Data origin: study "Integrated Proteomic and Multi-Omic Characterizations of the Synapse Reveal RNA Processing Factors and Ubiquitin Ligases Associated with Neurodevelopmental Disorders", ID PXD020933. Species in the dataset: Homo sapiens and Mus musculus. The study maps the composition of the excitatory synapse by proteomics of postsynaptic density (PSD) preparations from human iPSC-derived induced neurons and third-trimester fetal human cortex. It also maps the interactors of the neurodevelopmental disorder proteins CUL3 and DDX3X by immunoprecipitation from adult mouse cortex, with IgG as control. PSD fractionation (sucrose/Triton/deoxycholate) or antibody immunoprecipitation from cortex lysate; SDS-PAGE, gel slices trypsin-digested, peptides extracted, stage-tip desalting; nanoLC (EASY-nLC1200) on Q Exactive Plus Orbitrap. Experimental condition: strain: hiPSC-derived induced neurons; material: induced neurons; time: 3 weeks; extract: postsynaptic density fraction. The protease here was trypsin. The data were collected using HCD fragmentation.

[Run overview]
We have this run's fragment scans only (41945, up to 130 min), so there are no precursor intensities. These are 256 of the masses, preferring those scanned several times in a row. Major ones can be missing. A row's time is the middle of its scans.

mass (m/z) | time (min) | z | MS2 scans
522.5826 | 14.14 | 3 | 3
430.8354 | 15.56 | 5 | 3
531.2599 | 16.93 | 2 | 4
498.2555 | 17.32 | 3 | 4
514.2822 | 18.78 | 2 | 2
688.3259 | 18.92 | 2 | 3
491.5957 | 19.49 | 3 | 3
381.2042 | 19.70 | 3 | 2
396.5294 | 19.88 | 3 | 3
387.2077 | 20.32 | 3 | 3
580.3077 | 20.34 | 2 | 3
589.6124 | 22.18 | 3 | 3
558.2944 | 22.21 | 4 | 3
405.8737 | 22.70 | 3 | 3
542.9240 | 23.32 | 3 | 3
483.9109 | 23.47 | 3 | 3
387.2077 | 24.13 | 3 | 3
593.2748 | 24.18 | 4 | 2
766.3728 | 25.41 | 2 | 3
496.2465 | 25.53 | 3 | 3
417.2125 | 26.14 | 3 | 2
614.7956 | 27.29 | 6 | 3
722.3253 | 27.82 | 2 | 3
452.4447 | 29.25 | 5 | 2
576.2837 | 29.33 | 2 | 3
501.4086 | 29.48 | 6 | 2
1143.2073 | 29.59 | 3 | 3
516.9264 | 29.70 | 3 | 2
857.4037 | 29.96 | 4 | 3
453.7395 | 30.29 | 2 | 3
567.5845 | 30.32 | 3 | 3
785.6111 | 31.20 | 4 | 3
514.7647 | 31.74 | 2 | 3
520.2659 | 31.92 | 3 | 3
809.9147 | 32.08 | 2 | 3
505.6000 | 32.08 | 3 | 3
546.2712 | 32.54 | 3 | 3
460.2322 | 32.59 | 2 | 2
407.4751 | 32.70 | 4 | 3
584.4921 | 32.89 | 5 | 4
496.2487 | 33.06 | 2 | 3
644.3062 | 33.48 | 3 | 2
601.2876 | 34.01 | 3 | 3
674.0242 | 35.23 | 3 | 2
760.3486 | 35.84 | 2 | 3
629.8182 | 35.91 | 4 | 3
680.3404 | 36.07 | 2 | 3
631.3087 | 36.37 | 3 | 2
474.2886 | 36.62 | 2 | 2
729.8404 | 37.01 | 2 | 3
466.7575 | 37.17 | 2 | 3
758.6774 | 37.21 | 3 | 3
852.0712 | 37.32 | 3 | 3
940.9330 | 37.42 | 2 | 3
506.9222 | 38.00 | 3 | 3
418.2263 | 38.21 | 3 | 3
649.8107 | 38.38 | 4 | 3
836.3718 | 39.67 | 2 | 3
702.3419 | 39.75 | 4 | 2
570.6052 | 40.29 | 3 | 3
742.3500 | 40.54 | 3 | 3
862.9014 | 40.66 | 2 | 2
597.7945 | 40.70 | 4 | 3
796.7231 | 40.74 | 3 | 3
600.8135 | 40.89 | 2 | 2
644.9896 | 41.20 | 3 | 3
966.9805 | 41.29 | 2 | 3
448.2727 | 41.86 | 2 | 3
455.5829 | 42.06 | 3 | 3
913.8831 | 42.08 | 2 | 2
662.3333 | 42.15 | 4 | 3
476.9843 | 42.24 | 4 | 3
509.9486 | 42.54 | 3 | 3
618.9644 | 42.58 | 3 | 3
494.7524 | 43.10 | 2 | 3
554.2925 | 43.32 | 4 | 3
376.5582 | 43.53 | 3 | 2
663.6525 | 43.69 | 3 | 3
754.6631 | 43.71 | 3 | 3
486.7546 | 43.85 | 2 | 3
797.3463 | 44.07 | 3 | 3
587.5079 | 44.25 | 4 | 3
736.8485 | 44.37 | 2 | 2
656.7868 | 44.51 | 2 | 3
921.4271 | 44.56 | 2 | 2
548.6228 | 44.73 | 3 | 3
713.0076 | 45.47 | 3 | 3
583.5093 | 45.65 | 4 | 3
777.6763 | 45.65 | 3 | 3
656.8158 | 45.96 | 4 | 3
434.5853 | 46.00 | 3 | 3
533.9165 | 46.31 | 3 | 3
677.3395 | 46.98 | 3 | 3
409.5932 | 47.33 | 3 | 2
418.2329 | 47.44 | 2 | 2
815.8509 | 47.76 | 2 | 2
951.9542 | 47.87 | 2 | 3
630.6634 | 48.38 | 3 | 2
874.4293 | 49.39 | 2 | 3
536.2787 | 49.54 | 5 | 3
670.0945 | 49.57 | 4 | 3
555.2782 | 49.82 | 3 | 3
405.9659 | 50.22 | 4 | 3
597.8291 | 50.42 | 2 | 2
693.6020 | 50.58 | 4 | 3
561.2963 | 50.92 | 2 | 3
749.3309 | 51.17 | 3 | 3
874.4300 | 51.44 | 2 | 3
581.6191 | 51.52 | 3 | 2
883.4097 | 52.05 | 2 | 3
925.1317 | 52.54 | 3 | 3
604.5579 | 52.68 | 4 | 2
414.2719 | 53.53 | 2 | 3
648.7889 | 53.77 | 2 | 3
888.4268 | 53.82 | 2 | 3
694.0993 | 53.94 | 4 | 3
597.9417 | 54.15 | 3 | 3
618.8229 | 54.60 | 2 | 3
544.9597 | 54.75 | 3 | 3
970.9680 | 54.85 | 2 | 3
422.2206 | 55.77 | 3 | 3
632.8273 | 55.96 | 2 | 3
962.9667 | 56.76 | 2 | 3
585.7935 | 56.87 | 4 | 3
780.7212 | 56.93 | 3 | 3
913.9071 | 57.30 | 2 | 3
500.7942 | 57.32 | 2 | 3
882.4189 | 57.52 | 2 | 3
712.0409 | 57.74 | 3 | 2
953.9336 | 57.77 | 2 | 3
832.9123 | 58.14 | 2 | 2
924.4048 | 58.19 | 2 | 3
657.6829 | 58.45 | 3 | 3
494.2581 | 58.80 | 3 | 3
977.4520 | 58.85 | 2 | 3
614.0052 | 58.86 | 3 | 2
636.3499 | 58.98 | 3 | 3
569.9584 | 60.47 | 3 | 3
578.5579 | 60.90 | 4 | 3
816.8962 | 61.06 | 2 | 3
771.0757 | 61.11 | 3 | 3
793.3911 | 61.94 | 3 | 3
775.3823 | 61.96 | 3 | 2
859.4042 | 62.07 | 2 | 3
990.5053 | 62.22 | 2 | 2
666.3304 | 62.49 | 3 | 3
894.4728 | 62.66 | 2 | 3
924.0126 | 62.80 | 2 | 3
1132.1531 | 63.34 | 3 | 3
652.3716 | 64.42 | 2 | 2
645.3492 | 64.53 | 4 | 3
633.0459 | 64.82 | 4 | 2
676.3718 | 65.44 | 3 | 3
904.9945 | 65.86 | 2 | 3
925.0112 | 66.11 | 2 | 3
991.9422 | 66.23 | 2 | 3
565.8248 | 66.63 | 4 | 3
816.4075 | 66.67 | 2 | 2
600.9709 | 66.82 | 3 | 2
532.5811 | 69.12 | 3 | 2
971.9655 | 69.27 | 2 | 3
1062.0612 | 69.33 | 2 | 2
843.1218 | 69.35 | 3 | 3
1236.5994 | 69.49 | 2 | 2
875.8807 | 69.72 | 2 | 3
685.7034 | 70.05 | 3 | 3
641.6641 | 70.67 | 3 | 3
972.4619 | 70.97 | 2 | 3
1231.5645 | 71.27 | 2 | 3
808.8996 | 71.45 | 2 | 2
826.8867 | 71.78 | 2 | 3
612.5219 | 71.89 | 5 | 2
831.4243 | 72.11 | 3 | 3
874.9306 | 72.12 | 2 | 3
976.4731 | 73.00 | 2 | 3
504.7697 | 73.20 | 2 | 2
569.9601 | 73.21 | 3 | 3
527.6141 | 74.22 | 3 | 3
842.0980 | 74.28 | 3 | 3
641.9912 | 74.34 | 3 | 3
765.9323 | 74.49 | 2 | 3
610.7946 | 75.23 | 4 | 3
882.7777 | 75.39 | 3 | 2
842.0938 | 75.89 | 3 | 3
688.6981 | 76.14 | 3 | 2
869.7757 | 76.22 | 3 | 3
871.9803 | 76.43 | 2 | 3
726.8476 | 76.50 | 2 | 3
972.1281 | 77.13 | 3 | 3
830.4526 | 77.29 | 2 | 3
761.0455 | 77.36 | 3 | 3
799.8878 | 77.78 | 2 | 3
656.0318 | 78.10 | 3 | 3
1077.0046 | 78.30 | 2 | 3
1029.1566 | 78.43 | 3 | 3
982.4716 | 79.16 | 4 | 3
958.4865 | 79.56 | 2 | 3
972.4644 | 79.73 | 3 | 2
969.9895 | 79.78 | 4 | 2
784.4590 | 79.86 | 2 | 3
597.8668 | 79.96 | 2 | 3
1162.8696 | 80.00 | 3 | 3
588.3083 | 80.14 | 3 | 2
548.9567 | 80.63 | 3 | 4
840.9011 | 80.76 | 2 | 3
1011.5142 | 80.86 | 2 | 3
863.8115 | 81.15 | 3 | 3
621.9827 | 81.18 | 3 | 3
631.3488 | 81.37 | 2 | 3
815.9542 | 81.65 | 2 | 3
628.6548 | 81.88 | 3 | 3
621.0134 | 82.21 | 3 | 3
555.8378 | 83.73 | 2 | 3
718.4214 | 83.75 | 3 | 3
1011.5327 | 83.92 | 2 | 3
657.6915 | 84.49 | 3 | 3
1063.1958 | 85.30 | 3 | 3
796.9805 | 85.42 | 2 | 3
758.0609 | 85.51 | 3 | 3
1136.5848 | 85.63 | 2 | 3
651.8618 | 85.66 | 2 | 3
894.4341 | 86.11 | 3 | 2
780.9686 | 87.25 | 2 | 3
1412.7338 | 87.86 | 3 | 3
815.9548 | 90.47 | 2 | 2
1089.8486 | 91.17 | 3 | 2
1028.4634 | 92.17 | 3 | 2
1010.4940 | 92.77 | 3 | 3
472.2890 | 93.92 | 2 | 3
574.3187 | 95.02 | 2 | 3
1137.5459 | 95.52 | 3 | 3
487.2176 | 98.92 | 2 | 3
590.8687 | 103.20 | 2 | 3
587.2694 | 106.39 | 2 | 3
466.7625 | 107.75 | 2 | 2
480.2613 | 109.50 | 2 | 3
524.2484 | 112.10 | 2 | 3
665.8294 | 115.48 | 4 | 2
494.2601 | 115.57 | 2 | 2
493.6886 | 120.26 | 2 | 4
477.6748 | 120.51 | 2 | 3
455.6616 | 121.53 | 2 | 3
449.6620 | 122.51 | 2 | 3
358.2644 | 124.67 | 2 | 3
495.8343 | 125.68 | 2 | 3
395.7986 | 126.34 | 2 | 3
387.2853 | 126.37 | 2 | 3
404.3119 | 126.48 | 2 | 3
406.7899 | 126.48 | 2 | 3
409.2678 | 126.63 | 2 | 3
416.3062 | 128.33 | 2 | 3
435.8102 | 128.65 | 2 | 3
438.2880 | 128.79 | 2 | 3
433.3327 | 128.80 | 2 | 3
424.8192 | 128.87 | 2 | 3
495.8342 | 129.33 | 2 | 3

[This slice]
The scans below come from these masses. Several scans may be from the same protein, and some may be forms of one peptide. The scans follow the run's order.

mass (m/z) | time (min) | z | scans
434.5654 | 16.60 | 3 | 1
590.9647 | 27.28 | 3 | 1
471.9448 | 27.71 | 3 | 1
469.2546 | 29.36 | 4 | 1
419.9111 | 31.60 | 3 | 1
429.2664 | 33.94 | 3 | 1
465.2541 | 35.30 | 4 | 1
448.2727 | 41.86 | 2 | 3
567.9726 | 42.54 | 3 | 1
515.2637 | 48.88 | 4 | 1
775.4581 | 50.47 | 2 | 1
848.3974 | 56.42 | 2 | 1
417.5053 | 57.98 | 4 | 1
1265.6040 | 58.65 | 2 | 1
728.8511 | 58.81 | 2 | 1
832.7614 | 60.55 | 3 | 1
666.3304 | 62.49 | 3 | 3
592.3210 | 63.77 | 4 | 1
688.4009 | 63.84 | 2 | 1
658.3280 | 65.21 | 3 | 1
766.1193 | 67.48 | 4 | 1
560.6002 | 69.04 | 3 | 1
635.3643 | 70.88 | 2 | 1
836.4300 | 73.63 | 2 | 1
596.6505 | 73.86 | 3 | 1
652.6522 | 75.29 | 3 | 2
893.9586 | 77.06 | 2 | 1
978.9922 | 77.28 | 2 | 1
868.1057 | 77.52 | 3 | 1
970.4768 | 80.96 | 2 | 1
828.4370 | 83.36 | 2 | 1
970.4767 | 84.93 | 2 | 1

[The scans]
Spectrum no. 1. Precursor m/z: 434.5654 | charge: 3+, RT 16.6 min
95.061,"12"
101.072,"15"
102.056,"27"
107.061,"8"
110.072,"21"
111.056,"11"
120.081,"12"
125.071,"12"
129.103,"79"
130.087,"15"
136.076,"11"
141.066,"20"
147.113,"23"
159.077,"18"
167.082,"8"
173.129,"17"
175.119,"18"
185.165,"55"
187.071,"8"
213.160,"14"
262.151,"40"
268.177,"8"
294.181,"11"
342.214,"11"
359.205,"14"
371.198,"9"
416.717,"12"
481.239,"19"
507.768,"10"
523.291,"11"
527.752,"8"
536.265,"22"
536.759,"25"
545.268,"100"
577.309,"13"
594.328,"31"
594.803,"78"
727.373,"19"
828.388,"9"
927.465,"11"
Identified fragments: 175.12 (y1), 262.15 (y2), 359.21 (y6^2), 416.72 (y7^2), 481.24 (y8^2), 545.27 (y9^2), 594.80 (y10^2), 213.16 (b2), 371.20 (b6^2), 536.27 (y9-H2O^2), 536.76 (y9-NH3^2), 185.17 (a2), 101.07 (imm(Q)), 102.06 (imm(E))
Suggested sequence: IVQEDRAVESR, very high
From: Cytoplasmic dynein 1 heavy chain 1 (DYNC1H1, Q14204)

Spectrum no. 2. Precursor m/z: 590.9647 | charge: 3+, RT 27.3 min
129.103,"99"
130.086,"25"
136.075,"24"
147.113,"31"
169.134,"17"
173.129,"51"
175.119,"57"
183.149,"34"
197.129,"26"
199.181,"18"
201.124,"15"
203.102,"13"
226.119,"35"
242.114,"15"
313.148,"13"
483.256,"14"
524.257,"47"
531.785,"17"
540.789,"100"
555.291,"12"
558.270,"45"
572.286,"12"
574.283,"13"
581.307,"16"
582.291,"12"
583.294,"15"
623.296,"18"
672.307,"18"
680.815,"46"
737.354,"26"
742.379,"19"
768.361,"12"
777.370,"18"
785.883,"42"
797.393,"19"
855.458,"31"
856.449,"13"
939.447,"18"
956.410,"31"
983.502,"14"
Identified fragments: 175.12 (y1), 623.30 (y10^2), 680.82 (y11^2), 737.35 (y12^2), 785.88 (y13^2), 524.26 (y13^3), 201.12 (b2), 672.31 (y11-NH3^2), 777.37 (y13-NH3^2), 173.13 (a2)
Suggested sequence: SIPLDEGEDEAQRRR, high
From: Cytoplasmic dynein 1 heavy chain 1 (DYNC1H1, Q14204)

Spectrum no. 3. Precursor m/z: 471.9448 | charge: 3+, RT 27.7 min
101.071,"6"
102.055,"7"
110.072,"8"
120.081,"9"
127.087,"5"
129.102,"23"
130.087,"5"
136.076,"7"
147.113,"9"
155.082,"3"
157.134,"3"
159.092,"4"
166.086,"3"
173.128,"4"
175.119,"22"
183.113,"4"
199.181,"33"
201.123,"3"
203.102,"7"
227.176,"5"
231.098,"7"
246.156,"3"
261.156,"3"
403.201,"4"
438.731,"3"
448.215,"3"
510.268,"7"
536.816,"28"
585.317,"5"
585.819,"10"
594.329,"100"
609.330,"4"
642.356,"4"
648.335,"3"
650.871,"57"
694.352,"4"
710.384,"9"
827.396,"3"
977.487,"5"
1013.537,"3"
Identified fragments: 175.12 (y1), 536.82 (y9^2), 594.33 (y10^2), 650.87 (y11^2), 227.18 (b2), 585.82 (y10-NH3^2), 642.36 (y11-NH3^2), 199.18 (a2), 101.07 (imm(Q)), 102.06 (imm(E))
Suggested sequence: IIDSVRGELQKR, high
From: Cytoplasmic dynein 1 heavy chain 1 (DYNC1H1, Q14204)

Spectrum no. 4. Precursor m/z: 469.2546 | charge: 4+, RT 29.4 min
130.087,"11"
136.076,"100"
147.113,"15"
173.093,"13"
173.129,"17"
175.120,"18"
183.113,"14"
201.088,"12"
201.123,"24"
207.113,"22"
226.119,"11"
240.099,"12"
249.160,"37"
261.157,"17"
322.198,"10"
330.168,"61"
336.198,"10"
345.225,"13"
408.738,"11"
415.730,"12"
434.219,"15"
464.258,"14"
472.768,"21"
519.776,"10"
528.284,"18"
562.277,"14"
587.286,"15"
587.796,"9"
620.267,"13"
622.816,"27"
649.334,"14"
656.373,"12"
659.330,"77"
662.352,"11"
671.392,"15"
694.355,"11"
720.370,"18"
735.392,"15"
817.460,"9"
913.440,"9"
Identified fragments: 147.11 (y1), 649.33 (y5), 720.37 (y6), 671.39 (b6), 336.20 (b6^2), 464.26 (b8^2), 528.28 (b9^2), 130.09 (y1-NH3), 656.37 (y6-CH4SO), 519.78 (b9-NH3^2)
Suggested sequence: RKDSAIQQQVANLQM(+15.99)K, high
From: Cytoplasmic dynein 1 heavy chain 1 (DYNC1H1, Q14204)

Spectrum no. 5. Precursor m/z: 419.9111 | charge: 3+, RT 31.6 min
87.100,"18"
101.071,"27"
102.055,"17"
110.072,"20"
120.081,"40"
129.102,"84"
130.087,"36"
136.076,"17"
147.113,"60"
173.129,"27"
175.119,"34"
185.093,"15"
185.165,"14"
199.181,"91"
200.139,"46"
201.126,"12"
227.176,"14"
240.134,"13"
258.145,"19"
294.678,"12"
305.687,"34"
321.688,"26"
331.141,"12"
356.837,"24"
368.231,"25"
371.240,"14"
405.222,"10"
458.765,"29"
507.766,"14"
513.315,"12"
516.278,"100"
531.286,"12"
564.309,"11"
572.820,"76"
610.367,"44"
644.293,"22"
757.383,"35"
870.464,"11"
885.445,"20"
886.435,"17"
Compared with scan 3, this peptide measures about 156.10 Da lighter. Recurring here: scan 3's b2. Shifted by that mass, divided by the ion's charge: that scan's y9^2 to 458.77 (y8^2 here), y10^2 to 516.28 (y9^2 here), y11^2 to 572.82 (y10^2 here).
Identified fragments: 147.11 (y1), 458.77 (y8^2), 516.28 (y9^2), 572.82 (y10^2), 227.18 (b2), 870.46 (b8), 129.10 (y1-H2O), 130.09 (y1-NH3), 258.15 (y2-NH3), 507.77 (y9-NH3^2), 564.31 (y10-NH3^2), 199.18 (a2), 101.07 (imm(Q)), 102.06 (imm(E))
Suggested sequence: IIDSVRGELQK, very high
From: Cytoplasmic dynein 1 heavy chain 1 (DYNC1H1, Q14204)

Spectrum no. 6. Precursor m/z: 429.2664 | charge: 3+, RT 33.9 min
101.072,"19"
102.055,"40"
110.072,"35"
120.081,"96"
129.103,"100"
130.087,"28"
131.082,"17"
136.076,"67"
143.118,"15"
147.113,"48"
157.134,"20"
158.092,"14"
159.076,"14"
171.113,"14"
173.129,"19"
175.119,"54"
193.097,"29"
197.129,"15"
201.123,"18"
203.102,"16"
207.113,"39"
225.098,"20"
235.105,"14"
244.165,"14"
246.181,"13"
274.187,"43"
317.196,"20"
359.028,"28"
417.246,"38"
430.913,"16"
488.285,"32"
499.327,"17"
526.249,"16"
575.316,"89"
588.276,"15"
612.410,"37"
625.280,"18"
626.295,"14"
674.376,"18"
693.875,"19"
Identified fragments: 147.11 (y1), 246.18 (y2), 417.25 (y4), 488.29 (y5), 575.32 (y6), 674.38 (y7), 499.33 (b5), 612.41 (b6), 129.10 (y1-H2O), 130.09 (y1-NH3), 157.13 (a2)
Suggested sequence: ALKSVLVSAGNVK, very high
From: Cytoplasmic dynein 1 heavy chain 1 (DYNC1H1, Q14204)

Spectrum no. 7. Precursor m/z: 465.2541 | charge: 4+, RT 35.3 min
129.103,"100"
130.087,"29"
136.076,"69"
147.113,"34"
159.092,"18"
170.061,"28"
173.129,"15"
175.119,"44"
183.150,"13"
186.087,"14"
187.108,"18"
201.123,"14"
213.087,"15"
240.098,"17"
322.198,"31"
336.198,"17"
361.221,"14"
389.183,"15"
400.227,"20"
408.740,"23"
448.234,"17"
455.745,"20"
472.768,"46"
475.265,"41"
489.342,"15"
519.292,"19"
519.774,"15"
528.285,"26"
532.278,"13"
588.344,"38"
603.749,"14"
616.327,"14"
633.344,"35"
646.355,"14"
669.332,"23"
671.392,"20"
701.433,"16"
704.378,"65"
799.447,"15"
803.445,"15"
Compared with scan 4, the neutral mass is about 16.00 Da lighter. The peaks in common include that scan's b6, b6^2, b9^2 and y1. Moved by the same mass: scan 4's y5 to 633.34, y6 to 704.38.
Identified fragments: 147.11 (y1), 519.29 (y4), 633.34 (y5), 704.38 (y6), 803.45 (y7), 400.23 (b3), 671.39 (b6), 336.20 (b6^2), 799.45 (b7), 528.29 (b9^2), 129.10 (y1-H2O), 130.09 (y1-NH3), 389.18 (y3-NH3), 455.75 (b8-NH3^2), 519.77 (b9-NH3^2)
Suggested sequence: RKDSAIQQQVANLQMK, very high
From: Cytoplasmic dynein 1 heavy chain 1 (DYNC1H1, Q14204)

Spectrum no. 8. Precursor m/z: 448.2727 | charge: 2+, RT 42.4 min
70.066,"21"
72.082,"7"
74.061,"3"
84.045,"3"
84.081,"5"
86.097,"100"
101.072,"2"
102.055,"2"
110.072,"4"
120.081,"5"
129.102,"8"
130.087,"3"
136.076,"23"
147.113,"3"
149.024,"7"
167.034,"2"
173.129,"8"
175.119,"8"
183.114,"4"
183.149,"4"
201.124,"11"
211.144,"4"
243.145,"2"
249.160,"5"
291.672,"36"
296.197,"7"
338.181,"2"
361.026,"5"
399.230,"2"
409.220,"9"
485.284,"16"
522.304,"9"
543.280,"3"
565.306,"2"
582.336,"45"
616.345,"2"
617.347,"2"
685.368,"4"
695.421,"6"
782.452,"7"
Identified fragments: 175.12 (y1), 485.28 (y4), 243.15 (y4^2), 582.34 (y5), 291.67 (y5^2), 695.42 (y6), 782.45 (y7), 201.12 (b2), 565.31 (y5-NH3), 183.11 (b2-H2O), 296.20 (b3-H2O), 173.13 (a2), 183.15 (internal-LP-CO), 211.14 (internal-LP), 70.07 (imm(P)), 72.08 (imm(V)), 86.10 (imm(L/I))
Suggested sequence: LSLPPNVR, very high
From: Cytoplasmic dynein 1 heavy chain 1 (DYNC1H1, Q14204)

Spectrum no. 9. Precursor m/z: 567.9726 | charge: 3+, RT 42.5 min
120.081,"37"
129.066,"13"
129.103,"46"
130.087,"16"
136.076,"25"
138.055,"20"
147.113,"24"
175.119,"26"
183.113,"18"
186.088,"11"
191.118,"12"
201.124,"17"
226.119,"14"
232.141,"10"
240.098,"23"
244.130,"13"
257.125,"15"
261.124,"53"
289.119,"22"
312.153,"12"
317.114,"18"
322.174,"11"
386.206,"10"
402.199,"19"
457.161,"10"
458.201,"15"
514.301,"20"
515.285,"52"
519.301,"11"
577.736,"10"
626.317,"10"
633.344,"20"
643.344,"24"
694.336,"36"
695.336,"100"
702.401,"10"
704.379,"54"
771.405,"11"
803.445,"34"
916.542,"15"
Relative to scan 7, the neutral mass is about 156.09 Da lighter. The peaks in common include that scan's y1, y4, y5, y6 and y7. Moved by the same mass: that scan's b3 to 244.13 (b2 here), b7 to 643.34 (b6 here).
Identified fragments: 147.11 (y1), 519.30 (y4), 633.34 (y5), 704.38 (y6), 803.45 (y7), 244.13 (b2), 402.20 (b4), 515.29 (b5), 643.34 (b6), 322.17 (b6^2), 771.41 (b7), 386.21 (b7^2), 129.10 (y1-H2O), 130.09 (y1-NH3), 261.12 (y2-NH3), 226.12 (b2-H2O), 626.32 (b6-NH3), 186.09 (internal-AN), 257.13 (internal-QQ)
Suggested sequence: KDSAIQQQVANLQMK, very high
From: Cytoplasmic dynein 1 heavy chain 1 (DYNC1H1, Q14204)

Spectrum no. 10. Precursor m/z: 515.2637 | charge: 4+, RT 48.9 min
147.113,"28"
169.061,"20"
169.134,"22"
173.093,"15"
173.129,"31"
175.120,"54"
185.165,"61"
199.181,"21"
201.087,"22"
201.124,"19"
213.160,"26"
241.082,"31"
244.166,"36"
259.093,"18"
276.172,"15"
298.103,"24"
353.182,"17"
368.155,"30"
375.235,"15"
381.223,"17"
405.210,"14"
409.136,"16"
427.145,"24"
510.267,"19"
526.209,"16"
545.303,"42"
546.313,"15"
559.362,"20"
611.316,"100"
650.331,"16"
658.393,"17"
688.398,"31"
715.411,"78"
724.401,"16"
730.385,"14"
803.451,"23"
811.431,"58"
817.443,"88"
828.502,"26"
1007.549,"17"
Identified fragments: 147.11 (y1), 244.17 (y2), 381.22 (y3), 510.27 (y4), 611.32 (y5), 724.40 (y6), 811.43 (y7), 1007.55 (y9), 169.06 (b2-H2O), 298.10 (b3-H2O), 427.15 (b4-H2O), 368.16 (internal-TEH)
Suggested sequence: EGEEVMFKTPVSITEHPK, high
From: Cytoplasmic dynein 1 heavy chain 1 (DYNC1H1, Q14204)

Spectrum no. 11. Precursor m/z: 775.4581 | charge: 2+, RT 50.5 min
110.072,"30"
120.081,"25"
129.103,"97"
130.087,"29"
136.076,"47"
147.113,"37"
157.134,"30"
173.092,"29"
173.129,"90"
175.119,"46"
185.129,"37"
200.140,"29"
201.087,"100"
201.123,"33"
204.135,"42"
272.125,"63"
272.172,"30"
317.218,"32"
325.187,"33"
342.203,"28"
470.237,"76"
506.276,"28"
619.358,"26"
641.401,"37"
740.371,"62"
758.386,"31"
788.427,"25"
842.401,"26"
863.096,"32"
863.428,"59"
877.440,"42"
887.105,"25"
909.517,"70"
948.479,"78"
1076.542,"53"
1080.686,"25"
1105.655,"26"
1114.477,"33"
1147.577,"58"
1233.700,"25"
Identified fragments: 147.11 (y1), 204.14 (y2), 317.22 (y3), 641.40 (y6), 1080.69 (y11), 470.24 (b4), 909.52 (b9), 1233.70 (b12), 129.10 (y1-H2O), 130.09 (y1-NH3), 272.13 (internal-N(+0.98)GV), 325.19 (internal-PVQ)
Suggested sequence: RTPN(+0.98)GVVLAPVQLGK, high
From: Cytoplasmic dynein 1 heavy chain 1 (DYNC1H1, Q14204)

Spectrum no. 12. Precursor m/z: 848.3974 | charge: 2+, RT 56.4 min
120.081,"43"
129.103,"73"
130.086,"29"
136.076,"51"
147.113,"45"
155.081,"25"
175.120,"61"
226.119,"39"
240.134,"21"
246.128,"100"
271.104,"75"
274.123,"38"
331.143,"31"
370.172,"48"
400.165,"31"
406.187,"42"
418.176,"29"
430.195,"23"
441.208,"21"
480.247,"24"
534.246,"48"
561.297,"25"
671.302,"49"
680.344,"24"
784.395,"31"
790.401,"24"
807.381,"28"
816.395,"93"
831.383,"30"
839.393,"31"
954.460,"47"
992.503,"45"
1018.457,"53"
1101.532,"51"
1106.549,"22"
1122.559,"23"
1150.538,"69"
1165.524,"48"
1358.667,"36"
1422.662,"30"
Identified fragments: 175.12 (y1), 406.19 (y3), 534.25 (y4), 671.30 (y5), 784.40 (y6), 1018.46 (y8), 1165.52 (y9), 1422.66 (y12), 274.12 (b2), 331.14 (b3), 418.18 (b4), 954.46 (y8-CH4SO), 1101.53 (y9-CH4SO), 1358.67 (y12-CH4SO), 400.17 (b4-H2O), 246.13 (a2), 816.40 (p-CH4SO^2), 839.39 (p-H2O^2), 120.08 (imm(F))
Suggested sequence: C(+57.02)LGSLFSM(+15.99)LHQAC(+57.02)R, very high
From: Cytoplasmic dynein 1 heavy chain 1 (DYNC1H1, Q14204)

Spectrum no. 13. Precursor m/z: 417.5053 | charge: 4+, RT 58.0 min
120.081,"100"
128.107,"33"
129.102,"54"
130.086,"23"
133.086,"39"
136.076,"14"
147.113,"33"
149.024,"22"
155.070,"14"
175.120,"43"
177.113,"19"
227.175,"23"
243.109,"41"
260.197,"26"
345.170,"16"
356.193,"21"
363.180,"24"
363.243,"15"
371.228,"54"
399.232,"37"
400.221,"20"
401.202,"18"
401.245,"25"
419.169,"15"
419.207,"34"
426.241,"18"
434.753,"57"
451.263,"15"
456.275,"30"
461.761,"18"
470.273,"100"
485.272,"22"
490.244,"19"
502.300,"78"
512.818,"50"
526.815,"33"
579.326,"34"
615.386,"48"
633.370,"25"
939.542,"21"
Identified fragments: 147.11 (y1), 260.20 (y2), 502.30 (y4), 615.39 (y5), 434.75 (b7^2), 939.54 (b8), 470.27 (b8^2), 526.82 (b9^2), 129.10 (y1-H2O), 130.09 (y1-NH3), 371.23 (y3-NH3), 485.27 (y4-NH3), 426.24 (b7-NH3^2), 461.76 (b8-NH3^2), 356.19 (internal-QNL)
Suggested sequence: KLRQNLDALLNQLK, high
From: Cytoplasmic dynein 1 heavy chain 1 (DYNC1H1, Q14204)

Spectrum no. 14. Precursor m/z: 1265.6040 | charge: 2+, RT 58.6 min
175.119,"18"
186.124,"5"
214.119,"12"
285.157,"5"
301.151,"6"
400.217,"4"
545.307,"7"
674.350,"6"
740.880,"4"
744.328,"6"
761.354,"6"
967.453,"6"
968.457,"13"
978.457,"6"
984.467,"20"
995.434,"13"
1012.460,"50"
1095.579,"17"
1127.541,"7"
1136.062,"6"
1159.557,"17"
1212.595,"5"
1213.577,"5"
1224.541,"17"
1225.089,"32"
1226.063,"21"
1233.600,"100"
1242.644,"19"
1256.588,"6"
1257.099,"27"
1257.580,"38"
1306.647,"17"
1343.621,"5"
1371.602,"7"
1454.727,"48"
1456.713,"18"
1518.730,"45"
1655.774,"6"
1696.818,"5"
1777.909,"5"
Identified fragments: 175.12 (y1), 545.31 (y4), 674.35 (y5), 1159.56 (y9), 1306.65 (y10), 1518.73 (y12), 1655.77 (y13), 214.12 (b2), 285.16 (b3), 761.35 (b7), 1012.46 (b9), 1224.54 (b11), 1371.60 (b12), 400.22 (y3-NH3), 1095.58 (y9-CH4SO), 1242.64 (y10-CH4SO), 1454.73 (y12-CH4SO), 744.33 (b7-NH3), 995.43 (b9-NH3), 186.12 (a2), 984.47 (a9), 1343.62 (a12), 1233.60 (p-CH4SO^2), 1256.59 (p-H2O^2), 1257.10 (p-NH3^2)
Suggested sequence: NVAQYNANHPDFPM(+15.99)QIEQLER, high
From: Cytoplasmic dynein 1 heavy chain 1 (DYNC1H1, Q14204)

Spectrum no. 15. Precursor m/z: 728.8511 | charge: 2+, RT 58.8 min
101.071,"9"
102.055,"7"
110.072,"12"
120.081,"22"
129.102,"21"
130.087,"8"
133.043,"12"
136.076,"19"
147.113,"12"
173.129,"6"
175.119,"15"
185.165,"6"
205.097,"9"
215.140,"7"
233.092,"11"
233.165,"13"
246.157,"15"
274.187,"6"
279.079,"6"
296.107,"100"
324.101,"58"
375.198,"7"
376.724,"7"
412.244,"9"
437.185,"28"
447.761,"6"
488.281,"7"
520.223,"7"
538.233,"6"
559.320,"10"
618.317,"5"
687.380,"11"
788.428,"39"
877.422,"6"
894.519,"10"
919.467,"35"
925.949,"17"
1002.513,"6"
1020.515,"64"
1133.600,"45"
Identified fragments: 175.12 (y1), 246.16 (y2), 375.20 (y3), 488.28 (y4), 559.32 (y5), 687.38 (y6), 788.43 (y7), 919.47 (y8), 1020.52 (y9), 1133.60 (y10), 324.10 (b2), 437.19 (b3), 538.23 (b4), 1002.51 (y9-H2O), 520.22 (b4-H2O), 133.04 (a1), 296.11 (a2), 215.14 (internal-LT), 101.07 (imm(Q)), 102.06 (imm(E)), 136.08 (imm(Y))
Suggested sequence: C(+57.02)YLTMTQALEAR, very high
From: Cytoplasmic dynein 1 heavy chain 1 (DYNC1H1, Q14204)

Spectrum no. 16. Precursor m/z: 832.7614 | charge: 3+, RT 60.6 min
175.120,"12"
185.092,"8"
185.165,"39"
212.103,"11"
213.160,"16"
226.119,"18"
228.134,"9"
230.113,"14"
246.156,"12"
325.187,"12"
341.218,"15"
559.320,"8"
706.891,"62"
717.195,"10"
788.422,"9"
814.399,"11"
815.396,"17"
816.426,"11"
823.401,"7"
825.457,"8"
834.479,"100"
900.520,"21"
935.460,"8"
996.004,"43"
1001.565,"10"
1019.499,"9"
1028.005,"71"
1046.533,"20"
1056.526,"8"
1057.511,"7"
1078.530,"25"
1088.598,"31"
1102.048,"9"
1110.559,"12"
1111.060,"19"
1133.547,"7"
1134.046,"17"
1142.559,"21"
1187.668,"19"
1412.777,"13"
Relative to scan 15, the neutral mass is about 1039.57 Da heavier. Recurring here: that scan's y1, y2, y5 and y7.
Identified fragments: 175.12 (y1), 246.16 (y2), 559.32 (y5), 788.42 (y7), 935.46 (y8), 1028.01 (y17^2), 1078.53 (y18^2), 1142.56 (y19^2), 213.16 (b2), 341.22 (b3), 996.00 (y17-CH4SO^2), 1046.53 (y18-CH4SO^2), 1110.56 (y19-CH4SO^2), 1133.55 (y19-H2O^2), 1134.05 (y19-NH3^2), 185.17 (a2), 1111.06 (y19-CH4SO^2 isotope)
Suggested sequence: LVQTPLTDRC(+57.02)YLTM(+15.99)TQALEAR, high
From: Cytoplasmic dynein 1 heavy chain 1 (DYNC1H1, Q14204)

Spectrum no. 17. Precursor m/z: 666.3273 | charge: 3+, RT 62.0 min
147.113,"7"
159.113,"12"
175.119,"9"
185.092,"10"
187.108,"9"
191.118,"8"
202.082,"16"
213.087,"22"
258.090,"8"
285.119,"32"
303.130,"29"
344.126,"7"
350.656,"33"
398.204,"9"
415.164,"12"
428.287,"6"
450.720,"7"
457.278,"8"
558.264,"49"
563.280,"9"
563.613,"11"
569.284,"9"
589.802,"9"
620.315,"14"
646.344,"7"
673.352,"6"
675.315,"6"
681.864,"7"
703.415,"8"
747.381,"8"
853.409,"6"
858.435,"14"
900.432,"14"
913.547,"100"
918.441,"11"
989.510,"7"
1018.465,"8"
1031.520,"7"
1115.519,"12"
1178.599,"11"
Identified fragments: 175.12 (y1), 620.32 (y6), 187.11 (b2), 918.44 (b8), 1031.52 (b9), 900.43 (b8-H2O), 159.11 (a2)
Suggested sequence: VSPDM(+57.02)AIFITMNPGYAGR, very low; VSPD(+57.02)MAIFITMNPGYAGR, very low
These differ only in where the modification sits.
From: Cytoplasmic dynein 1 heavy chain 1 (DYNC1H1, Q14204), if the peptide is right

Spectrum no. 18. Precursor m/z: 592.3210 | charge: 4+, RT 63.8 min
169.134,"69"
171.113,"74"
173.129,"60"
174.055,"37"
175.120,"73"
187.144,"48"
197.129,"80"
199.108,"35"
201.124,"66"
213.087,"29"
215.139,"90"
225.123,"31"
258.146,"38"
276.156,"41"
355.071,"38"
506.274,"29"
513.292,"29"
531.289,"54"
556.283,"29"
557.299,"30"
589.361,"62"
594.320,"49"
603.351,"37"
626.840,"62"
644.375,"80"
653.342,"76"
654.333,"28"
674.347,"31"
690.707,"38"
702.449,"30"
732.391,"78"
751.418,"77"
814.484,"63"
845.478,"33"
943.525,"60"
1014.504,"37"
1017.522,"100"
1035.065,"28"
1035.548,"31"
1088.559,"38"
Identified fragments: 276.16 (y2), 589.36 (y5), 702.45 (y6), 751.42 (y12^2), 1035.07 (y17^2), 199.11 (b2), 258.15 (y2-H2O), 171.11 (a2)
Suggested sequence: TPVSITEHPKINEW(+31.99)LTLVEK, very low
From: Cytoplasmic dynein 1 heavy chain 1 (DYNC1H1, Q14204), if the peptide is right

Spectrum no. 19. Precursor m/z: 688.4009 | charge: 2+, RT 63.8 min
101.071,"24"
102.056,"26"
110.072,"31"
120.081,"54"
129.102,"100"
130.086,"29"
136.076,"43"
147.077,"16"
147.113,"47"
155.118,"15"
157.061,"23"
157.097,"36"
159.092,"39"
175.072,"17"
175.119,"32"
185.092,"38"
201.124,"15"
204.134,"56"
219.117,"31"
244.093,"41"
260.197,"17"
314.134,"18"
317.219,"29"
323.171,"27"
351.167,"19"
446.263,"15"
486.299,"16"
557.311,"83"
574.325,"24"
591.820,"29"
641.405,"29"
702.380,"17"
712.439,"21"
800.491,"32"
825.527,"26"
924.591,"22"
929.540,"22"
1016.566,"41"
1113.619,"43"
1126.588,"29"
Compared with scan 11, this peptide measures about 174.11 Da lighter. Shared peaks include scan 11's y1, y2, y3 and y6.
Identified fragments: 147.11 (y1), 204.13 (y2), 317.22 (y3), 641.41 (y6), 712.44 (y7), 825.53 (y8), 924.59 (y9), 129.10 (y1-H2O), 130.09 (y1-NH3), 351.17 (internal-PN(-17.03)GV), 101.07 (imm(Q))
Suggested sequence: TPN(-17.03)GVVLAPVQLGK, moderate
From: Cytoplasmic dynein 1 heavy chain 1 (DYNC1H1, Q14204), if the peptide is right

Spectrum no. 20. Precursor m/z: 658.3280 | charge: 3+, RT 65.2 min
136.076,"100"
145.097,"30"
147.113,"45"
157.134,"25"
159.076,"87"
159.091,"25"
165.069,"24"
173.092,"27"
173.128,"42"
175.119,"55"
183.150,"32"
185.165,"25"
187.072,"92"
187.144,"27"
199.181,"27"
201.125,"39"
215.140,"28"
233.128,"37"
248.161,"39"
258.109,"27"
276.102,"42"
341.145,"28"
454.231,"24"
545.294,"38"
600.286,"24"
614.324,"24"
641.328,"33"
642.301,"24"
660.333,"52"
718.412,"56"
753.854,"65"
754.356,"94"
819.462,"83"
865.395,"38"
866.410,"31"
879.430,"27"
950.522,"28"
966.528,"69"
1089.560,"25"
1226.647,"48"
Identified fragments: 147.11 (y1), 248.16 (y2), 718.41 (y7), 819.46 (y8), 966.53 (y9), 1226.65 (y11), 187.07 (b2), 258.11 (b3), 341.15 (b4-H2O), 454.23 (b5-H2O), 159.08 (a2), 145.10 (internal-AT-CO), 173.09 (internal-AT), 173.13 (internal-VT-CO), 187.14 (internal-TI-CO), 201.13 (internal-VT), 215.14 (internal-TI), 276.10 (internal-M(+15.99)Q), 136.08 (imm(Y))
Suggested sequence: DAATIM(+15.99)QPYFTSNGLVTK, high
From: Cytoplasmic dynein 1 heavy chain 1 (DYNC1H1, Q14204)

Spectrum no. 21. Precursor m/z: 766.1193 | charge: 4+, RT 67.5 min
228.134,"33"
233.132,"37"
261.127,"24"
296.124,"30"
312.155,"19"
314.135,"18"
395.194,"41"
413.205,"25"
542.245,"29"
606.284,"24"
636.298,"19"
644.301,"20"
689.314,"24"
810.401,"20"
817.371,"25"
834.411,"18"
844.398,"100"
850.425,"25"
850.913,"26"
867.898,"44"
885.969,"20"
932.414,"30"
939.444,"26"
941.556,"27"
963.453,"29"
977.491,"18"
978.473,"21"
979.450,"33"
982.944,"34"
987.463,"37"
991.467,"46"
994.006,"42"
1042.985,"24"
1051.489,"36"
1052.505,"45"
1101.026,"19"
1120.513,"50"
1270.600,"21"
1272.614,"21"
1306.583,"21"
Identified fragments: 636.30 (y5), 850.91 (y14^2), 987.46 (y16^2), 1051.49 (y17^2), 1101.03 (y18^2), 1272.61 (y21^2), 261.13 (b2), 978.47 (y16-H2O^2), 1042.99 (y17-NH3^2), 844.40 (b8-NH3), 233.13 (a2)
Suggested sequence: M(+15.99)LSAVSQQVQC(+57.02)IQEALREHSNPNYDK, high
From: Cytoplasmic dynein 1 heavy chain 1 (DYNC1H1, Q14204)

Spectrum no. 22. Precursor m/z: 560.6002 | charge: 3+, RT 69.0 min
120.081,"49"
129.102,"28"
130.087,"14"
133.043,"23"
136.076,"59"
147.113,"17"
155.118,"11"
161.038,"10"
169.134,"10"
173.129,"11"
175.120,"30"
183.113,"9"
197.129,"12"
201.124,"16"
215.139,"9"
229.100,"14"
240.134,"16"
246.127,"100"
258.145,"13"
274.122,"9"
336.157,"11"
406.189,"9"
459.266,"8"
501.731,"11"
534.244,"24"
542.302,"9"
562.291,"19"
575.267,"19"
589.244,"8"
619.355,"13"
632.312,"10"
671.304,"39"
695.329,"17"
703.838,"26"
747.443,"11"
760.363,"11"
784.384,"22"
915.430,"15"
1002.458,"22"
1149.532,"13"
Against scan 12, the neutral mass is about 16.00 Da lighter. Recurring here: that scan's b2, y1, y3, y4, y5 and y6. Moved by the same mass: scan 12's y8 to 1002.46, y9 to 1149.53.
Identified fragments: 175.12 (y1), 406.19 (y3), 534.24 (y4), 671.30 (y5), 336.16 (y5^2), 784.38 (y6), 915.43 (y7), 1002.46 (y8), 501.73 (y8^2), 1149.53 (y9), 575.27 (y9^2), 703.84 (y12^2), 274.12 (b2), 695.33 (y12-NH3^2), 133.04 (a1), 246.13 (a2), 173.13 (internal-SL-CO), 183.11 (internal-SL-H2O), 201.12 (internal-SL), 240.13 (internal-LGS-H2O), 258.15 (internal-LGS), 120.08 (imm(F))
Suggested sequence: C(+57.02)LGSLFSMLHQAC(+57.02)R, very high
From: Cytoplasmic dynein 1 heavy chain 1 (DYNC1H1, Q14204)

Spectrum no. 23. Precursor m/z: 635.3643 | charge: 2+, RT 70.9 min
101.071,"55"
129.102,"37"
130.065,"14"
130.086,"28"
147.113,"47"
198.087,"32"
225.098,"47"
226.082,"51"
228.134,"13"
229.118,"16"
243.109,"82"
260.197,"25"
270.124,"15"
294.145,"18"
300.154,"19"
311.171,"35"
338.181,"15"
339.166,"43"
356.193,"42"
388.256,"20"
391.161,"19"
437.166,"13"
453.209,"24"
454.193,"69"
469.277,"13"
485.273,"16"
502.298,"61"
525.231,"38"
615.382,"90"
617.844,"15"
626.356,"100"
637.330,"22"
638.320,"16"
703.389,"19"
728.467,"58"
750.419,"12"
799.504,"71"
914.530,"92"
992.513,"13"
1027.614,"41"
Against scan 13, this peptide measures about 397.28 Da lighter. The peaks in common include scan 13's y1, y2, y4 and y5.
Identified fragments: 147.11 (y1), 260.20 (y2), 388.26 (y3), 502.30 (y4), 615.38 (y5), 728.47 (y6), 799.50 (y7), 914.53 (y8), 1027.61 (y9), 243.11 (b2), 356.19 (b3), 129.10 (y1-H2O), 130.09 (y1-NH3), 485.27 (y4-NH3), 225.10 (b2-H2O), 226.08 (b2-NH3), 338.18 (b3-H2O), 339.17 (b3-NH3), 453.21 (b4-H2O), 454.19 (b4-NH3), 525.23 (b5-NH3), 637.33 (b6-H2O), 638.32 (b6-NH3), 750.42 (b7-H2O), 992.51 (b9-H2O), 101.07 (a1), 626.36 (p-H2O^2), 228.13 (internal-NL), 229.12 (internal-LD), 300.15 (internal-LDA), 469.28 (internal-LLNQ)
Suggested sequence: QNLDALLNQLK, very high
From: Cytoplasmic dynein 1 heavy chain 1 (DYNC1H1, Q14204)

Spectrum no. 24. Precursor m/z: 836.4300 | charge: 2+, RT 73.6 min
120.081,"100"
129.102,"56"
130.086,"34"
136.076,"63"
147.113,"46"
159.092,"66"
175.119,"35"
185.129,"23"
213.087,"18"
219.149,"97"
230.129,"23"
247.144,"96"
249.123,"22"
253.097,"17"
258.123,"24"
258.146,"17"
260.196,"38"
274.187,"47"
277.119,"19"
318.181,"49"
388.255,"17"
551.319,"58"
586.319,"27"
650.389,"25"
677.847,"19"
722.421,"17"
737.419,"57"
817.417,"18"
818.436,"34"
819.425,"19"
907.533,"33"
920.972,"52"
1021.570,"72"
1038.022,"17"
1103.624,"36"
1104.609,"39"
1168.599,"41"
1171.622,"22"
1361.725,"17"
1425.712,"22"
Identified fragments: 147.11 (y1), 260.20 (y2), 388.26 (y3), 551.32 (y4), 650.39 (y5), 737.42 (y6), 907.53 (y8), 1021.57 (y9), 1168.60 (y10), 677.85 (y11^2), 1425.71 (y12), 247.14 (b2), 318.18 (b3), 129.10 (y1-H2O), 130.09 (y1-NH3), 1104.61 (y10-CH4SO), 1361.73 (y12-CH4SO), 219.15 (a2), 230.13 (internal-AW-CO), 258.12 (internal-AW), 258.15 (internal-GLS), 120.08 (imm(F)), 136.08 (imm(Y)), 159.09 (imm(W))
Suggested sequence: FVAWM(+15.99)NGLSVYQIK, very high
From: Cytoplasmic dynein 1 heavy chain 1 (DYNC1H1, Q14204)

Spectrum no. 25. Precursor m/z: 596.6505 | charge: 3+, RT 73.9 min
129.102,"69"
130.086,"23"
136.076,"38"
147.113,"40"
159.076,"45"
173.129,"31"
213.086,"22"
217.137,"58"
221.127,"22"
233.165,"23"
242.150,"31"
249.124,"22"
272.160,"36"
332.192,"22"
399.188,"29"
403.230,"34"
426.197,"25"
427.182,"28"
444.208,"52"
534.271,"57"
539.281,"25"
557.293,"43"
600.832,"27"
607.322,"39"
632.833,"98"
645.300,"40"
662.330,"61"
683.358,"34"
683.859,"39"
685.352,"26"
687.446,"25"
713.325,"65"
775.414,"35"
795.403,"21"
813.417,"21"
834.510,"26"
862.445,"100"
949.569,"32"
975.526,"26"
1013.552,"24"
Identified fragments: 147.11 (y1), 332.19 (y3), 403.23 (y4), 534.27 (y5), 662.33 (y6), 775.41 (y7), 862.45 (y8), 975.53 (y9), 444.21 (b4), 557.29 (b5), 685.35 (b6), 813.42 (b7), 129.10 (y1-H2O), 130.09 (y1-NH3), 645.30 (y6-NH3), 607.32 (y11-H2O^2), 213.09 (b2-NH3), 426.20 (b4-H2O), 427.18 (b4-NH3), 539.28 (b5-H2O), 795.40 (b7-H2O), 242.15 (internal-LQ)
Suggested sequence: QTDVLQQLSIQMANAK, very high
From: Cytoplasmic dynein 1 heavy chain 1 (DYNC1H1, Q14204)

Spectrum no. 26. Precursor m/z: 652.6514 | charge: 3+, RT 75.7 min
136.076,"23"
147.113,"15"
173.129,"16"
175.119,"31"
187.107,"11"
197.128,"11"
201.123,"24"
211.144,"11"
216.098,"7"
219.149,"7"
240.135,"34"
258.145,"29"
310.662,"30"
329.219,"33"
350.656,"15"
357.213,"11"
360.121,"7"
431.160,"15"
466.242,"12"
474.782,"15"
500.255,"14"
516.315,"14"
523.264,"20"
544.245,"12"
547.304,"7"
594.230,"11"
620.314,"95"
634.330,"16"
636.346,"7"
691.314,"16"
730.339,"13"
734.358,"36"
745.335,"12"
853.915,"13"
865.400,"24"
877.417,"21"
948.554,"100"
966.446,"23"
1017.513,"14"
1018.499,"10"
Identified fragments: 175.12 (y1), 466.24 (y4), 523.26 (y5), 620.31 (y6), 310.66 (y6^2), 734.36 (y7), 865.40 (y8), 966.45 (y9), 187.11 (b2), 730.34 (b7), 877.42 (b8), 360.12 (internal-PDM(+15.99)), 431.16 (internal-PDM(+15.99)A), 544.25 (internal-PDM(+15.99)AI), 691.31 (internal-PDM(+15.99)AIF), 136.08 (imm(Y))
Suggested sequence: VSPDM(+15.99)AIFITMNPGYAGR, very high
From: Cytoplasmic dynein 1 heavy chain 1 (DYNC1H1, Q14204)

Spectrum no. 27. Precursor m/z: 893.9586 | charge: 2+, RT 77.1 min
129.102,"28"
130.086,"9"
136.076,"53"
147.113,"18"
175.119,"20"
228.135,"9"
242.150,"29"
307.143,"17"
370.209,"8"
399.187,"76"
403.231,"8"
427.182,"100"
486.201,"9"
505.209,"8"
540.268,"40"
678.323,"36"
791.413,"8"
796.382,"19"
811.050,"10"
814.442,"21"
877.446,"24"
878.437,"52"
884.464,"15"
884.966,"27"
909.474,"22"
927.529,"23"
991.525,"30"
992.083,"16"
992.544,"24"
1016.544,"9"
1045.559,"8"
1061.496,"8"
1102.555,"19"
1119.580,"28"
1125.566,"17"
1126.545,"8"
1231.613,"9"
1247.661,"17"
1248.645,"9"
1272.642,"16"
Identified fragments: 147.11 (y1), 403.23 (y4), 678.32 (y6), 791.41 (y7), 878.44 (y8), 991.53 (y9), 1119.58 (y10), 1247.66 (y11), 427.18 (b4), 540.27 (b5), 796.38 (b7), 909.47 (b8), 129.10 (y1-H2O), 130.09 (y1-NH3), 814.44 (y8-CH4SO), 927.53 (y9-CH4SO), 1102.56 (y10-NH3), 399.19 (a4), 884.97 (p-H2O^2), 242.15 (internal-LQ), 370.21 (internal-LQQ)
Suggested sequence: (-17.03)-QTDVLQQLSIQM(+15.99)ANAK, very high
From: Cytoplasmic dynein 1 heavy chain 1 (DYNC1H1, Q14204)

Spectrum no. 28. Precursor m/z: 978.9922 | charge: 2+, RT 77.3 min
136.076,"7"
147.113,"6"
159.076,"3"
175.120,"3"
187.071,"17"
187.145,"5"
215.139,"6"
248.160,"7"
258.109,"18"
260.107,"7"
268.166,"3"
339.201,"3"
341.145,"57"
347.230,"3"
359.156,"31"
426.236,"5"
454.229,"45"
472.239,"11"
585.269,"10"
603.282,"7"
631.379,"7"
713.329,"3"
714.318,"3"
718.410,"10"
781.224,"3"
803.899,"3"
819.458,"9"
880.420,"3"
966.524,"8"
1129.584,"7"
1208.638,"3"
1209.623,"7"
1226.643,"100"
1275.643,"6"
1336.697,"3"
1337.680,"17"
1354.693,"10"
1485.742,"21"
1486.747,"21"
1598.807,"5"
Against scan 20, this peptide measures about 15.99 Da lighter. The peaks in common include scan 20's b2, b3, y1, y2, y7, y8, y9 and y11.
Identified fragments: 147.11 (y1), 248.16 (y2), 347.23 (y3), 631.38 (y6), 718.41 (y7), 819.46 (y8), 966.52 (y9), 1129.58 (y10), 1226.64 (y11), 1354.69 (y12), 1485.74 (y13), 187.07 (b2), 258.11 (b3), 359.16 (b4), 472.24 (b5), 603.28 (b6), 1208.64 (y11-H2O), 1209.62 (y11-NH3), 1336.70 (y12-H2O), 1337.68 (y12-NH3), 341.15 (b4-H2O), 454.23 (b5-H2O), 585.27 (b6-H2O), 713.33 (b7-H2O), 714.32 (b7-NH3), 159.08 (a2), 187.15 (internal-TI-CO), 215.14 (internal-TI), 260.11 (internal-MQ), 136.08 (imm(Y)), 1486.75 (y13 isotope)
Suggested sequence: DAATIMQPYFTSNGLVTK, very high
From: Cytoplasmic dynein 1 heavy chain 1 (DYNC1H1, Q14204)

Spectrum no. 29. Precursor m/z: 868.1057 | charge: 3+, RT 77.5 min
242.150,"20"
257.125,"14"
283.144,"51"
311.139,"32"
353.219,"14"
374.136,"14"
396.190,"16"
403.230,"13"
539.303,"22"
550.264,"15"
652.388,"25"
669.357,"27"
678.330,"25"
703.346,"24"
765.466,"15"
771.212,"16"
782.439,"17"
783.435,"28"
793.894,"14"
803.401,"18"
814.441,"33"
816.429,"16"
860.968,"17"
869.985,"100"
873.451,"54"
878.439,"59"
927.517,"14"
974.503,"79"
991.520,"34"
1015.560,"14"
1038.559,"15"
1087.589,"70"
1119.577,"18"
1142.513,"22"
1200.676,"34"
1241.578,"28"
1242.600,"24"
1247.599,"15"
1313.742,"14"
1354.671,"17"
Identified fragments: 403.23 (y4), 550.26 (y5), 678.33 (y6), 878.44 (y8), 991.52 (y9), 1119.58 (y10), 311.14 (b2), 1142.51 (b9), 1241.58 (b10), 1354.67 (b11), 814.44 (y8-CH4SO), 974.50 (y9-NH3), 283.14 (a2), 257.13 (internal-ANA), 669.36 (internal-PKQTDV)
Suggested sequence: FYFDPKQTDVLQQLSIQM(+15.99)ANAK selected as M+1, high; FYFDPKQTDVLQ(+0.98)QLSIQM(+15.99)ANAK, very low
The extra dalton could be deamidation or an isotope peak.
From: Cytoplasmic dynein 1 heavy chain 1 (DYNC1H1, Q14204)

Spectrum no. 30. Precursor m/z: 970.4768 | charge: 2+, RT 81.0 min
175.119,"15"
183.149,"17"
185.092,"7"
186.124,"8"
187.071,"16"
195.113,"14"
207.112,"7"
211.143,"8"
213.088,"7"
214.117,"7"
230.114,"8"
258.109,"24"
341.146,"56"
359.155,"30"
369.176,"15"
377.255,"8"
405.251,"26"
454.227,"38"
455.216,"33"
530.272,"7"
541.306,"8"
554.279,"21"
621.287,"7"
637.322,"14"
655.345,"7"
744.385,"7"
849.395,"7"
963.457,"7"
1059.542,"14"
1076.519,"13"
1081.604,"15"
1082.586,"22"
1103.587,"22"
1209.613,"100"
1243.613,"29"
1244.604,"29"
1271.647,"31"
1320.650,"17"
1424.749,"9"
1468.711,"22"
Identified fragments: 1209.61 (y11), 1468.71 (y13), 187.07 (b2), 258.11 (b3), 359.16 (b4), 1320.65 (y12-NH3), 341.15 (b4-H2O), 454.23 (b5-H2O), 230.11 (a3)
Suggested sequence: DAATIMQPYFTSN(-17.03)GLVTK, very low
From: Cytoplasmic dynein 1 heavy chain 1 (DYNC1H1, Q14204), if the peptide is right

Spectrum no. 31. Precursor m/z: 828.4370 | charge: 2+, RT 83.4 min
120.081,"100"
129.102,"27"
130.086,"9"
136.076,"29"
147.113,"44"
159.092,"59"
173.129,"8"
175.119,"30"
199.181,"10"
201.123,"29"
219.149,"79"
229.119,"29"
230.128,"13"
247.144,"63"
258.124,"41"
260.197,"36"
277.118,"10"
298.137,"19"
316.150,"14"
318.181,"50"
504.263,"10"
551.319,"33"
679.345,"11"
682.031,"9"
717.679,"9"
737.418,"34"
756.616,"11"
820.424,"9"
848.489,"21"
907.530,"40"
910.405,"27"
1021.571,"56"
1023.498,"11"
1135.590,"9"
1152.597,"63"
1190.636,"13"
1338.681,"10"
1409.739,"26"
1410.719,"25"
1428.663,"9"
Against scan 24, this peptide measures about 15.99 Da lighter. The peaks in common include that scan's b2, b3, y1, y2, y4, y6, y8 and y9. Moved by the same mass: that scan's y10 to 1152.60, y12 to 1409.74.
Identified fragments: 147.11 (y1), 260.20 (y2), 551.32 (y4), 737.42 (y6), 907.53 (y8), 1021.57 (y9), 1152.60 (y10), 1338.68 (y11), 1409.74 (y12), 247.14 (b2), 318.18 (b3), 504.26 (b4), 129.10 (y1-H2O), 130.09 (y1-NH3), 1135.59 (y10-NH3), 219.15 (a2), 173.13 (internal-LS-CO), 201.12 (internal-LS), 230.13 (internal-AW-CO), 258.12 (internal-AW), 120.08 (imm(F)), 136.08 (imm(Y)), 159.09 (imm(W))
Suggested sequence: FVAWMNGLSVYQIK, very high
From: Cytoplasmic dynein 1 heavy chain 1 (DYNC1H1, Q14204)

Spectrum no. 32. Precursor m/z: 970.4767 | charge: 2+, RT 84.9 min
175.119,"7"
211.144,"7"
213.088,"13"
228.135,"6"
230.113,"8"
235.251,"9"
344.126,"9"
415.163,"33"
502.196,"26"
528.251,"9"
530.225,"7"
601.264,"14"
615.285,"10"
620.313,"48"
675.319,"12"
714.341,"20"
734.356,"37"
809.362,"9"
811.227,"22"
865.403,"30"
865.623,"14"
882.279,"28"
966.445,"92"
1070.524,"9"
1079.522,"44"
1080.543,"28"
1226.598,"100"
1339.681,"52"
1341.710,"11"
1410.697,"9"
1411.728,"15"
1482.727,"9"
Compared with scan 26, this peptide measures about 15.99 Da lighter. The peaks in common include scan 26's y1, y6, y7, y8 and y9. Shifted by that mass: that scan's b7 to 714.34.
Identified fragments: 175.12 (y1), 620.31 (y6), 734.36 (y7), 865.40 (y8), 966.45 (y9), 1079.52 (y10), 1226.60 (y11), 1339.68 (y12), 1410.70 (y13), 530.23 (b5), 601.26 (b6), 714.34 (b7), 213.09 (internal-PD), 344.13 (internal-PDM), 415.16 (internal-PDMA), 528.25 (internal-PDMAI), 675.32 (internal-PDMAIF)
Suggested sequence: VSPDMAIFITMNPGYAGR, very high
From: Cytoplasmic dynein 1 heavy chain 1 (DYNC1H1, Q14204)

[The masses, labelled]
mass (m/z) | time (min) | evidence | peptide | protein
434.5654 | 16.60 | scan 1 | IVQEDRAVESR | DYNC1H1
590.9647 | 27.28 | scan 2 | SIPLDEGEDEAQRRR | DYNC1H1
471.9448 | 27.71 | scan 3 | IIDSVRGELQKR | DYNC1H1
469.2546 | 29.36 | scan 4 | RKDSAIQQQVANLQM(+15.99)K | DYNC1H1
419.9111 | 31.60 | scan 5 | IIDSVRGELQK | DYNC1H1
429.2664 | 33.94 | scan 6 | ALKSVLVSAGNVK | DYNC1H1
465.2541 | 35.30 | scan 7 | RKDSAIQQQVANLQMK | DYNC1H1
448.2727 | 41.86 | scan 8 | LSLPPNVR | DYNC1H1
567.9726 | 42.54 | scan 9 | KDSAIQQQVANLQMK | DYNC1H1
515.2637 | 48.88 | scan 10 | EGEEVMFKTPVSITEHPK | DYNC1H1
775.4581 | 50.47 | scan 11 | RTPN(+0.98)GVVLAPVQLGK | DYNC1H1
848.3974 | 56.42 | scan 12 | C(+57.02)LGSLFSM(+15.99)LHQAC(+57.02)R | DYNC1H1
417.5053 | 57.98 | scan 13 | KLRQNLDALLNQLK | DYNC1H1
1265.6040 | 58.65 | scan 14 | NVAQYNANHPDFPM(+15.99)QIEQLER | DYNC1H1
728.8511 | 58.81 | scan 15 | C(+57.02)YLTMTQALEAR | DYNC1H1
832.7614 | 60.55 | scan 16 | LVQTPLTDRC(+57.02)YLTM(+15.99)TQALEAR | DYNC1H1
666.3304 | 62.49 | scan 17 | VSPDM(+57.02)AIFITMNPGYAGR (only a guess) | DYNC1H1, if the peptide is right
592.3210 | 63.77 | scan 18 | TPVSITEHPKINEW(+31.99)LTLVEK (only a guess) | DYNC1H1, if the peptide is right
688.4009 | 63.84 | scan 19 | TPN(-17.03)GVVLAPVQLGK (uncertain) | DYNC1H1, if the peptide is right
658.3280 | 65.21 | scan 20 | DAATIM(+15.99)QPYFTSNGLVTK | DYNC1H1
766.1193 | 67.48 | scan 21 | M(+15.99)LSAVSQQVQC(+57.02)IQEALREHSNPNYDK | DYNC1H1
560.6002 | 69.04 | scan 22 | C(+57.02)LGSLFSMLHQAC(+57.02)R | DYNC1H1
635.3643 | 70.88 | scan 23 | QNLDALLNQLK | DYNC1H1
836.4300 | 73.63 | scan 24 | FVAWM(+15.99)NGLSVYQIK | DYNC1H1
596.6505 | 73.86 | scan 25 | QTDVLQQLSIQMANAK | DYNC1H1
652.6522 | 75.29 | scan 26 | VSPDM(+15.99)AIFITMNPGYAGR | DYNC1H1
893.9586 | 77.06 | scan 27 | (-17.03)-QTDVLQQLSIQM(+15.99)ANAK | DYNC1H1
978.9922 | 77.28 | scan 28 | DAATIMQPYFTSNGLVTK | DYNC1H1
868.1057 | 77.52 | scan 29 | FYFDPKQTDVLQQLSIQM(+15.99)ANAK selected as M+1 | DYNC1H1
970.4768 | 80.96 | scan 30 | DAATIMQPYFTSN(-17.03)GLVTK (only a guess) | DYNC1H1, if the peptide is right
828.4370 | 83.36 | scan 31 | FVAWMNGLSVYQIK | DYNC1H1
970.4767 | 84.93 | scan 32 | VSPDMAIFITMNPGYAGR | DYNC1H1

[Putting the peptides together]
- Scans 1, 2, 3, 4, 5, 6, 7, 8, 9, 10, 11, 12, 13, 14, 15, 16, 20, 21, 22, 23, 24, 25, 26, 27, 28, 29, 31 and 32: 22 peptides of Cytoplasmic dynein 1 heavy chain 1 (DYNC1H1, Q14204). These scans cover residues 1227-1253, 1358-1371, 1680-1697, 1844-1865, 1879-1899, 1967-1992, 2008-2025, 2092-2104, 2287-2298, 2333-2340, 2384-2398, 2418-2435, 2454-2488, 2643-2657 and 2949-2962 of its 4646 residues. Scans 17, 18, 19 and 30 may belong here too.